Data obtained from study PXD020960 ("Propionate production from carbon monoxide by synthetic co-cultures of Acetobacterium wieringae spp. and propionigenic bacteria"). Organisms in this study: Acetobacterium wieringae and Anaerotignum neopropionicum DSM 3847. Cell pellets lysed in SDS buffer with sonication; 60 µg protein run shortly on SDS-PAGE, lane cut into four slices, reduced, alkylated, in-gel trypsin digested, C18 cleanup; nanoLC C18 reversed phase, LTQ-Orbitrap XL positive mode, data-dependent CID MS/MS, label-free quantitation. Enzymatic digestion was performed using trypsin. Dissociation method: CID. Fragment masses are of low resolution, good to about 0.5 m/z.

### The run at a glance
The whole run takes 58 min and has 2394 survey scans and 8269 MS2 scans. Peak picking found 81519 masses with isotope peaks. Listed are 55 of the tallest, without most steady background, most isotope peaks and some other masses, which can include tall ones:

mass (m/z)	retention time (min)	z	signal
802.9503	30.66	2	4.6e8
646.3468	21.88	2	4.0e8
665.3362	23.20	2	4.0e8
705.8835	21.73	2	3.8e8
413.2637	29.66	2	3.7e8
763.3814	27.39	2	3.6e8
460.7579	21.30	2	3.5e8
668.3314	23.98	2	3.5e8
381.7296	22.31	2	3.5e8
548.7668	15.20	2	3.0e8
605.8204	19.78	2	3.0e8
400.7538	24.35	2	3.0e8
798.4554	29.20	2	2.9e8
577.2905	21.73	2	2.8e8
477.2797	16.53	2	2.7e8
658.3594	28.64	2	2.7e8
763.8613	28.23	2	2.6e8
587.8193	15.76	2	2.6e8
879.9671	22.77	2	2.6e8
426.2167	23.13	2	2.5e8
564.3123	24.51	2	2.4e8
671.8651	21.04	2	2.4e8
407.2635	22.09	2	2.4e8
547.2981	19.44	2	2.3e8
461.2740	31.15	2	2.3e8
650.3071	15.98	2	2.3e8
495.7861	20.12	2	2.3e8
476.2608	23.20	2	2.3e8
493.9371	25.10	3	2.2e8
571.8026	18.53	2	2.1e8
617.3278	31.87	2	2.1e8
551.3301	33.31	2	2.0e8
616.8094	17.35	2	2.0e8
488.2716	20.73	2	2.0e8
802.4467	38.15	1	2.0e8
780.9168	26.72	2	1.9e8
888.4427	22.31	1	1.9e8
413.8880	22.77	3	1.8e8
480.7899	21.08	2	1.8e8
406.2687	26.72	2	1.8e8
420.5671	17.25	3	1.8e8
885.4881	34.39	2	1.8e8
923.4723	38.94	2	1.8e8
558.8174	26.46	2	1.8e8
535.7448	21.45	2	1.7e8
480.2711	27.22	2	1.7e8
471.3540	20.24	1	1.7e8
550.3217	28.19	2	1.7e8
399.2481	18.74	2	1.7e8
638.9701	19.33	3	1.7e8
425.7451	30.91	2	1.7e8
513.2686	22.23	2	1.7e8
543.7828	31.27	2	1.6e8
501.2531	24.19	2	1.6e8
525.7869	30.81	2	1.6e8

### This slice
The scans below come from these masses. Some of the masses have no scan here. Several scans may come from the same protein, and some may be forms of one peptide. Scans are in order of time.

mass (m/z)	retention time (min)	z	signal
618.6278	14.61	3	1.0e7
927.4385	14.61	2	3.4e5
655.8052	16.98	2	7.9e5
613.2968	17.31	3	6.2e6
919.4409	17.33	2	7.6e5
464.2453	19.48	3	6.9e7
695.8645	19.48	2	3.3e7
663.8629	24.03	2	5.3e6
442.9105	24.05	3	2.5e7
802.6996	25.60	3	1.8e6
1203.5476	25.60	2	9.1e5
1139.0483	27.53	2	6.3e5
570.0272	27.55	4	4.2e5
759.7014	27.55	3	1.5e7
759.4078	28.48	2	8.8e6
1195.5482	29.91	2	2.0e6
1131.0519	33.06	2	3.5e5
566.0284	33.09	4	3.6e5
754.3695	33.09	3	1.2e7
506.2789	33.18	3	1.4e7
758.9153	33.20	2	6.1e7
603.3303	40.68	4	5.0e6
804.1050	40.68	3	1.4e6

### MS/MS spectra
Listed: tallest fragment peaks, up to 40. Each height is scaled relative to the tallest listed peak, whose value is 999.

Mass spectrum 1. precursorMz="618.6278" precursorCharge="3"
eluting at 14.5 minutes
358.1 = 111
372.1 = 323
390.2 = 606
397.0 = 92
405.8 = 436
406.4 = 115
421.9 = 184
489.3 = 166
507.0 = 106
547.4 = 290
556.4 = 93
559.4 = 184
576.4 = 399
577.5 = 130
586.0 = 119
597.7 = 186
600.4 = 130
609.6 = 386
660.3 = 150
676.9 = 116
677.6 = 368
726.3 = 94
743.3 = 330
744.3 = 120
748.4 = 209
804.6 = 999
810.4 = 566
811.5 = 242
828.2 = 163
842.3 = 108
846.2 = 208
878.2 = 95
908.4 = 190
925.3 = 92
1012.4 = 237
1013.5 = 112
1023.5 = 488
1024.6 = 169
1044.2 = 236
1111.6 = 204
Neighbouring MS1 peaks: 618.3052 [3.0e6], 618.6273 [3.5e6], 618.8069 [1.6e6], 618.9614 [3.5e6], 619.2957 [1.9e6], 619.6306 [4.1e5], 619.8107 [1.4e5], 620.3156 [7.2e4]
Possible identities:
- VM(+15.99)GENPVVSDPDTNHVK	very likely, 90%
From: Formate dehydrogenase subunit alpha (fdhF, A0A1F2PKE7)
Annotated peaks: {"y15^2": 804.6, "y7": 810.4, "y7^2": 405.8, "b7": 743.3, "b5 or y10-18^2": 547.4, "y7+i": 811.5, "y9": 1012.4, "y10": 1111.6, "b8^2": 421.9, "b7+i": 744.3, "y9+i": 1013.5, "b8": 842.3, "y9^2": 507.0, "y16^2": 878.2, "b7-17": 726.3, "y10^2": 556.4, "y8": 925.3}

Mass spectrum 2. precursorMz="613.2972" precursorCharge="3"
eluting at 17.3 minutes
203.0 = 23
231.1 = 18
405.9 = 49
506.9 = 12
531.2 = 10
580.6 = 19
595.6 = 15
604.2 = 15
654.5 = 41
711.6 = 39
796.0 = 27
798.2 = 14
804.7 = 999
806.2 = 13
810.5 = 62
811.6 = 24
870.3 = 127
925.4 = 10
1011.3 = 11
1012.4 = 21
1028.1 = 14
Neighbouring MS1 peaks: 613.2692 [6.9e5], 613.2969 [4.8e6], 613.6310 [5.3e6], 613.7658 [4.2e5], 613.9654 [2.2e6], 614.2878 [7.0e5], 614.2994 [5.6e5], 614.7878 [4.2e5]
Against scan 1, this peptide measures about 15.99 Da lighter. Shared peaks include scan 1's y7, y7^2, y8, y9 and y15^2. Shifted by that mass, divided by the ion's charge: scan 1's y16^2 to 870.3.
Possible identities:
- VMGENPVVSDPDTNHVK	very likely, 90%
From: Formate dehydrogenase subunit alpha (fdhF, A0A1F2PKE7)
Annotated peaks: {"y15^2": 804.7, "y16^2": 870.3, "y7": 810.5, "y7^2": 405.9, "y12^2": 654.5, "y13^2": 711.6, "y7+i": 811.6, "y9": 1012.4, "b2": 231.1, "y8": 925.4, "b5": 531.2}

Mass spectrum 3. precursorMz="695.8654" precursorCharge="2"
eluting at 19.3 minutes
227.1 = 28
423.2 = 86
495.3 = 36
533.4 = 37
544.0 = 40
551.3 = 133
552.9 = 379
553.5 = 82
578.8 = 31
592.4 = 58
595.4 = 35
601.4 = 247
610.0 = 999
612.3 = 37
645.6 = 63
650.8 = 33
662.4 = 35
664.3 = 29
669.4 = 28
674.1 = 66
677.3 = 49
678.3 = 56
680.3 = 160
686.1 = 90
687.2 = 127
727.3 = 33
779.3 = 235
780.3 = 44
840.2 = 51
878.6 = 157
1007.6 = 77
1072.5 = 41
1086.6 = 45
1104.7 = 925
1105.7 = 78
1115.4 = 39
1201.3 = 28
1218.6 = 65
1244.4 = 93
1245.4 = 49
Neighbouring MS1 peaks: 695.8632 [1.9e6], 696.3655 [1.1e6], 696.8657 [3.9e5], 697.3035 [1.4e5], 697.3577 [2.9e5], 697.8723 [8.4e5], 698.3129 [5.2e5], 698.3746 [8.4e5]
Possible identities:
- TANPEVVEKFEK	near certain, 99%
From: Formate dehydrogenase subunit alpha (fdhF, A0A1F2PKE7)
Annotated peaks: {"y10^2": 610.0, "y9": 1104.7, "y9^2": 552.9, "y6": 779.3, "y5": 680.3, "y7": 878.6, "y4": 551.3, "b11": 1244.4, "y3": 423.2, "y9+i": 1105.7, "y8": 1007.6, "y10": 1218.6, "y11^2": 645.6, "b8": 840.2, "b11+i": 1245.4, "y9-18": 1086.6, "y6+i": 780.3, "b10": 1115.4, "y4-18": 533.4, "b6": 612.3, "y5-18": 662.4, "b6-17": 595.4}

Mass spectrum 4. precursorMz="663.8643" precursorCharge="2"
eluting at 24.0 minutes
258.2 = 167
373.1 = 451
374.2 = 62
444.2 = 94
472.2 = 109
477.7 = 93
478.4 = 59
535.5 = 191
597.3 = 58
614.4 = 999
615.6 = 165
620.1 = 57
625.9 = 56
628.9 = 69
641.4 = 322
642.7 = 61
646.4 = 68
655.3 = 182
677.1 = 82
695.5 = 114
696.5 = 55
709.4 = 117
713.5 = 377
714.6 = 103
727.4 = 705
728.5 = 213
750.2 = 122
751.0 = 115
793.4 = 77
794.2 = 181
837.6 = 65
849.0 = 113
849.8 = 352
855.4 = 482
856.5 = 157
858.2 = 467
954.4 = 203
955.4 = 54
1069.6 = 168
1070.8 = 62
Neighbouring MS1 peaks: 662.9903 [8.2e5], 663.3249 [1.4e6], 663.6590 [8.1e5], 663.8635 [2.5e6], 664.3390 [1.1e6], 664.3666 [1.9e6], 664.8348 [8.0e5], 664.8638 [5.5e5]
Possible identities:
- AWDVKLPQNAGK	very likely, 90%
From: Formate dehydrogenase subunit alpha (fdhF, A0A1F2PKE7)
Annotated peaks: {"y6": 614.4, "y7": 727.4, "y8": 855.4, "b3": 373.1, "b6": 713.5, "y7+i": 728.5, "y9": 954.4, "y10^2": 535.5, "y10": 1069.6, "b2": 258.2, "y8+i": 856.5, "y7-18": 709.4, "b6-18": 695.5, "b4": 472.2, "b6+i": 714.6, "a4": 444.2, "y9^2": 477.7, "b7-17": 793.4, "y8-18": 837.6, "b3+i": 374.2, "y10+i": 1070.8, "y6-17": 597.3, "y9+i": 955.4}

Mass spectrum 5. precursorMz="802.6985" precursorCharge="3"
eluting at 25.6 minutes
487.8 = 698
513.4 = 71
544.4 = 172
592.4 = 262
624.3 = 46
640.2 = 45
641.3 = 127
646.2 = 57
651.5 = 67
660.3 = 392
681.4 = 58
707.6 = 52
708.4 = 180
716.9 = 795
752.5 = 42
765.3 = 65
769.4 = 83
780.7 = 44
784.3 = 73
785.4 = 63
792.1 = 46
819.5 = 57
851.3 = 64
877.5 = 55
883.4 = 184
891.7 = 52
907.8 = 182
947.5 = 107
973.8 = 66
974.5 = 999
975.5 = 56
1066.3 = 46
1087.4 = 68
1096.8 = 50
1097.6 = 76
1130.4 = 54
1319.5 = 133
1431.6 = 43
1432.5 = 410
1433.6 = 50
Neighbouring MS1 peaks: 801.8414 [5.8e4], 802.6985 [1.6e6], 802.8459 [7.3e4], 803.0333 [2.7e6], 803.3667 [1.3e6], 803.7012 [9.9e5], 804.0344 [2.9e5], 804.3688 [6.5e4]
Possible identities:
- GQNNVQGAC(+57.02)DM(+15.99)GALPGDLPGYQK	very likely, 90%
From: Formate dehydrogenase subunit alpha (fdhF, A0A1F2PKE7)
Annotated peaks: {"y9": 974.5, "b14^2": 716.9, "y9^2": 487.8, "b14": 1432.5, "b13^2": 660.3, "y5": 592.4, "y17^2": 883.4, "b18^2": 907.8, "y10^2": 544.4, "b13": 1319.5, "b6": 641.3, "y18^2 or b19-18^2": 947.5, "b8": 769.4, "b5": 513.4, "y10": 1087.4, "b13-18^2": 651.5, "b15^2": 765.3, "b17^2": 851.3, "y15^2": 819.5, "y9+i": 975.5, "y8": 877.5, "b14+i": 1433.6, "b6-17": 624.3}

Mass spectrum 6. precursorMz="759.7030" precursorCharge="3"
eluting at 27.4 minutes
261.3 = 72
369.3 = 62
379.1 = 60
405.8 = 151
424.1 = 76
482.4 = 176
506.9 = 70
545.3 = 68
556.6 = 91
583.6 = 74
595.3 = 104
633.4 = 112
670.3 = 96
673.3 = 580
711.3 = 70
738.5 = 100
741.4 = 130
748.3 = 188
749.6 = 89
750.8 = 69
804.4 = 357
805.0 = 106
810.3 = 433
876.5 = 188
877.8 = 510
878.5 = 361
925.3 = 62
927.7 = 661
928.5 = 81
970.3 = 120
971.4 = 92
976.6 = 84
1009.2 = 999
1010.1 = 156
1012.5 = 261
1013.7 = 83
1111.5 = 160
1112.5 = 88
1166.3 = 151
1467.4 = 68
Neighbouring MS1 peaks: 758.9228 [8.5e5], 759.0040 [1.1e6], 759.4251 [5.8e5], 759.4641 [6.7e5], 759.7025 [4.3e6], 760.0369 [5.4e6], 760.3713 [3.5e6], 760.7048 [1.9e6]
Compared with scan 1, the neutral mass is about 423.23 Da heavier. Shared peaks include scan 1's y7^2, y8, y9, y9^2, y10, y10^2, y15^2 and y16^2. Moved by the same mass, divided by the ion's charge: that scan's b8^2 to 633.4 (b11^2 here).
Possible identities:
- FLYVM(+15.99)GENPVVSDPDTNHVK	near certain, 99%
From: Formate dehydrogenase subunit alpha (fdhF, A0A1F2PKE7)
Annotated peaks: {"y18^2": 1009.2, "y17^2": 927.7, "y18^3": 673.3, "y16^2": 877.8, "y7": 810.3, "y15^2": 804.4, "y9": 1012.5, "y10": 1111.5, "y7^2": 405.8, "b8": 970.3, "b11^2": 633.4, "b5": 670.3, "b8+i": 971.4, "y10^2": 556.6, "y10+i": 1112.5, "y9+i": 1013.7, "b3": 424.1, "b10^2": 583.6, "b2": 261.3, "y13^2": 711.3, "y9^2": 506.9, "y8": 925.3}

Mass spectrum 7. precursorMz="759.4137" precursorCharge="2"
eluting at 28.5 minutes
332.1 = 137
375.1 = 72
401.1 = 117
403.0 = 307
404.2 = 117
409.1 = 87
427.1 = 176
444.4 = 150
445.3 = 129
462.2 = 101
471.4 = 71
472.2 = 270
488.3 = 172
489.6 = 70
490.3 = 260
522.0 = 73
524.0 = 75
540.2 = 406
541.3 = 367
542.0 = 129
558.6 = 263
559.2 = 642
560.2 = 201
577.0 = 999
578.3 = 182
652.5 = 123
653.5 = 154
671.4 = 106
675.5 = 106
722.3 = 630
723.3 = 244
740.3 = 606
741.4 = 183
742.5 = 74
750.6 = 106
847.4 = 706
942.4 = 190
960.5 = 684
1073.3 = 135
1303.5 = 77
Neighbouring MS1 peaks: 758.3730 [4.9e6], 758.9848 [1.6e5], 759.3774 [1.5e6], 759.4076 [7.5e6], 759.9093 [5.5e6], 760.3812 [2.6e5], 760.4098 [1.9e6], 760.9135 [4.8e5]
Possible identities:
- TLTEIIN(+0.98)GVGDGTVK	likely, 80%
- something unlisted	long shot, 20%
From: Formate dehydrogenase subunit alpha (fdhF, A0A1F2PKE7), if the peptide is right
Annotated peaks: {"y9": 847.4, "y10": 960.5, "y6-17": 559.2, "b5-18": 540.2, "b5": 558.6, "y6-17+i": 560.2, "b9 or y10-18": 942.4, "b4-18": 427.1, "b6-18": 653.5, "y11": 1073.3, "y13^2": 652.5, "b6": 671.4, "p-18^2": 750.6, "y7": 675.5, "y13": 1303.5}

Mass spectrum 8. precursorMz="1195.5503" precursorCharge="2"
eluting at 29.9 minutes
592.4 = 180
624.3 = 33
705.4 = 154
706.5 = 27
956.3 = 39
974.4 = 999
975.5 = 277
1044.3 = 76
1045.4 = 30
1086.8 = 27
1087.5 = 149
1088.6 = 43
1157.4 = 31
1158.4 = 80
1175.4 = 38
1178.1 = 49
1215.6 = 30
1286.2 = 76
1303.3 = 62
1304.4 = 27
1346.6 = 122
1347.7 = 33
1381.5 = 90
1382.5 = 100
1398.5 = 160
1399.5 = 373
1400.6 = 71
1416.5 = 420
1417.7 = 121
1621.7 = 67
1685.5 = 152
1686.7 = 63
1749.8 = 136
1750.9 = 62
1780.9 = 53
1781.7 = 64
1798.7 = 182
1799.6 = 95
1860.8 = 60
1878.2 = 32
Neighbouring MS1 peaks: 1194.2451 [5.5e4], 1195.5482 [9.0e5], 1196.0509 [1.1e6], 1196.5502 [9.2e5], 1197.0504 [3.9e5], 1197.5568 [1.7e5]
Relative to scan 5, the neutral mass is about 15.99 Da lighter. The peaks in common include scan 5's y5, y9 and y10. Shifted by that mass: scan 5's b13 to 1303.3, b14 to 1416.5.
Possible identities:
- GQNNVQGAC(+57.02)DMGALPGDLPGYQK	very likely, 90%
From: Formate dehydrogenase subunit alpha (fdhF, A0A1F2PKE7)
Annotated peaks: {"y9": 974.4, "b14": 1416.5, "b14-17": 1399.5, "y9+i": 975.5, "b18": 1798.7, "y5": 592.4, "b14-18": 1398.5, "y6": 705.4, "b17": 1685.5, "y10": 1087.5, "y17": 1749.8, "y13": 1346.6, "b14+i": 1417.7, "b18+i": 1799.6, "b10": 1044.3, "b14-17+i": 1400.6, "y15": 1621.7, "b18-17": 1781.7, "b17+i": 1686.7, "b13": 1303.3, "y17+i": 1750.9, "y18-17": 1860.8, "y10+i": 1088.6, "y9-18": 956.3, "b11": 1175.4, "y13+i": 1347.7, "b6-17": 624.3, "b11-18": 1157.4, "b10+i": 1045.4, "y12": 1215.6, "y6+i": 706.5, "b13+i": 1304.4}

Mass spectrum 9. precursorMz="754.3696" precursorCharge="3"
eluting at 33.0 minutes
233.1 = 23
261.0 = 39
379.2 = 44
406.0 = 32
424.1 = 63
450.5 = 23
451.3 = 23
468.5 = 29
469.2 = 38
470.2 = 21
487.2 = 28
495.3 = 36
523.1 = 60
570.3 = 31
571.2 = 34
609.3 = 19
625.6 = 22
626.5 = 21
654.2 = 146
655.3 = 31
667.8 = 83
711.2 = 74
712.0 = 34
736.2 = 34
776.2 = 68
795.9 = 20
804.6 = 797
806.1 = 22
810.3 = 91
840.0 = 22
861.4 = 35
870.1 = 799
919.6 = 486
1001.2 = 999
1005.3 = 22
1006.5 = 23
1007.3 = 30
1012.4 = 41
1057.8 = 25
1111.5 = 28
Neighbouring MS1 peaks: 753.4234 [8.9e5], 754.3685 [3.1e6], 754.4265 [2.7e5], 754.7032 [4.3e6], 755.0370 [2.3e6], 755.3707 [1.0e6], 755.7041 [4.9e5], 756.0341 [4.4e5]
Compared with scan 6, the neutral mass is about 16.00 Da lighter. Recurring here: scan 6's b2, b3, y7, y9, y10 and y15^2. Moved by the same mass, divided by the ion's charge: scan 6's y16^2 to 870.1, y17^2 to 919.6, y18^2 to 1001.2, y18^3 to 667.8.
Possible identities:
- FLYVMGENPVVSDPDTNHVK	near certain, 99%
From: Formate dehydrogenase subunit alpha (fdhF, A0A1F2PKE7)
Annotated peaks: {"y18^2": 1001.2, "y16^2": 870.1, "y15^2": 804.6, "y17^2": 919.6, "b5 or y12^2": 654.2, "y7": 810.3, "y18^3": 667.8, "b3": 424.1, "b4": 523.1, "y9": 1012.4, "b2": 261.0, "y10": 1111.5, "a2": 233.1}

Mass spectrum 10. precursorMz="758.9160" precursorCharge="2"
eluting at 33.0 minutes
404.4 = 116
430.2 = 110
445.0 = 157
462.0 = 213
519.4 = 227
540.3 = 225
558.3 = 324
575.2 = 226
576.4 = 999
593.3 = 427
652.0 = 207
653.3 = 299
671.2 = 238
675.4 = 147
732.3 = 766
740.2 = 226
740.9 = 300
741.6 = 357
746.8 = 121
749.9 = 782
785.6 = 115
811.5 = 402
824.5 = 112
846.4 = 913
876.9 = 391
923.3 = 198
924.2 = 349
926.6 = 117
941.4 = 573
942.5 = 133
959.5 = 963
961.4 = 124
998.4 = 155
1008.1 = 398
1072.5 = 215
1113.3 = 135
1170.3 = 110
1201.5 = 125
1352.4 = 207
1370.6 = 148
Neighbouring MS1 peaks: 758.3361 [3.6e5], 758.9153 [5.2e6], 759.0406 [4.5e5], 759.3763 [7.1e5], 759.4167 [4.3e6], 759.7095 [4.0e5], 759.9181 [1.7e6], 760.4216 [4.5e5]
Possible identities:
- TLTEIINGVGDGTVK	near certain, 99%
From: Formate dehydrogenase subunit alpha (fdhF, A0A1F2PKE7)
Annotated peaks: {"y6": 576.4, "y10": 959.5, "y9": 846.4, "p-18^2": 749.9, "y8": 732.3, "b9": 941.4, "b5": 558.3, "b6-18": 653.3, "b6": 671.2, "y5": 519.4, "b5-18": 540.3, "y11": 1072.5, "y13^2": 652.0, "b4": 445.0, "b10": 998.4, "b14": 1370.6, "y7": 675.4, "b9+i": 942.5, "y12": 1201.5, "y4": 404.4, "b7": 785.6, "b8-18": 824.5}

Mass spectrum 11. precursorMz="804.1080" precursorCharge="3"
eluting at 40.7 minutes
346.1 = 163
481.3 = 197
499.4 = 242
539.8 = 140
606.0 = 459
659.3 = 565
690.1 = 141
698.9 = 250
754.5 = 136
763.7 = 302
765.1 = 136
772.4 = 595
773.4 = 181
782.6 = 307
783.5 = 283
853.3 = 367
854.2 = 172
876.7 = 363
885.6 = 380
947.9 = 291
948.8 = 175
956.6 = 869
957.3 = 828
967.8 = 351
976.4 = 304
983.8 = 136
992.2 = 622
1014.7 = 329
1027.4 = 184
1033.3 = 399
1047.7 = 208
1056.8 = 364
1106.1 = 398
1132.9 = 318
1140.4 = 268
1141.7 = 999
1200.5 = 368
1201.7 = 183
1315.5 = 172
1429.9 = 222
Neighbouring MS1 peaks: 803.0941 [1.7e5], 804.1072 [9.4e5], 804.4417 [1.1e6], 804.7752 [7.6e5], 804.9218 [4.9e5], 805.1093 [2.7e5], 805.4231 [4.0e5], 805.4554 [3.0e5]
Possible identities:
- KAVEAPGEAKNDWEIISLIAQK	near certain, 99%
From: Formate dehydrogenase subunit alpha (fdhF, A0A1F2PKE7)
Annotated peaks: {"y21^2": 1141.7, "y17^2": 956.6, "y18^2": 992.2, "y7": 772.4, "y6": 659.3, "b12^2": 606.0, "b19^2": 1033.3, "y20^2": 1106.1, "y8": 885.6, "y10": 1200.5, "b9": 853.3, "y19^2": 1056.8, "b16^2": 876.7, "y9": 1014.7, "b21^2": 1132.9, "b8": 782.6, "b18^2": 976.4, "b14^2": 763.7, "y17-17^2 or y17-18^2": 947.9, "b13^2": 698.9, "b5": 499.4, "y12": 1429.9, "y19-18^2": 1047.7, "b5-18": 481.3, "y10+i": 1201.7, "y7+i": 773.4, "b9+i": 854.2, "y11": 1315.5, "y3": 346.1, "b11-17^2 or b11-18^2": 539.8}

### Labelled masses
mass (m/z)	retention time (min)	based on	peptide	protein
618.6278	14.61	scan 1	VM(+15.99)GENPVVSDPDTNHVK	fdhF
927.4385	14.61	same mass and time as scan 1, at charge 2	VM(+15.99)GENPVVSDPDTNHVK	fdhF
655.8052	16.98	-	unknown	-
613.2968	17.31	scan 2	VMGENPVVSDPDTNHVK	fdhF
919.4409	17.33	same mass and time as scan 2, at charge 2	VMGENPVVSDPDTNHVK	fdhF
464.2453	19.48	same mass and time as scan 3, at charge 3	TANPEVVEKFEK	fdhF
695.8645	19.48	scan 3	TANPEVVEKFEK	fdhF
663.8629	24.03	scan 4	AWDVKLPQNAGK	fdhF
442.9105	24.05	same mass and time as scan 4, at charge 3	AWDVKLPQNAGK	fdhF
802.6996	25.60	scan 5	GQNNVQGAC(+57.02)DM(+15.99)GALPGDLPGYQK	fdhF
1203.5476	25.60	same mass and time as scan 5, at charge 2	GQNNVQGAC(+57.02)DM(+15.99)GALPGDLPGYQK	fdhF
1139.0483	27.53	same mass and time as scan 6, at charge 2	FLYVM(+15.99)GENPVVSDPDTNHVK	fdhF
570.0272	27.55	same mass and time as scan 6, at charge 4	FLYVM(+15.99)GENPVVSDPDTNHVK	fdhF
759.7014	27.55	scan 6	FLYVM(+15.99)GENPVVSDPDTNHVK	fdhF
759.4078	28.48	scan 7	TLTEIIN(+0.98)GVGDGTVK (uncertain)	fdhF, if the peptide is right
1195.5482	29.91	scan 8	GQNNVQGAC(+57.02)DMGALPGDLPGYQK	fdhF
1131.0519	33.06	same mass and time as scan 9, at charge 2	FLYVMGENPVVSDPDTNHVK	fdhF
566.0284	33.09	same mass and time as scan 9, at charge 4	FLYVMGENPVVSDPDTNHVK	fdhF
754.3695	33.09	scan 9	FLYVMGENPVVSDPDTNHVK	fdhF
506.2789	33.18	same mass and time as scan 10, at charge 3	TLTEIINGVGDGTVK	fdhF
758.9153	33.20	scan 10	TLTEIINGVGDGTVK	fdhF
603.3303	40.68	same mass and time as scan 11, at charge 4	KAVEAPGEAKNDWEIISLIAQK	fdhF
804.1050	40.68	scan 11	KAVEAPGEAKNDWEIISLIAQK	fdhF

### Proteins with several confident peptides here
- Scans 1, 2, 3, 4, 5, 6, 8, 9, 10 and 11: 7 peptides of Formate dehydrogenase subunit alpha (fdhF, A0A1F2PKE7). These scans cover residues 543-624 and 675-696 of its 891 residues. Scan 7 may belong here too.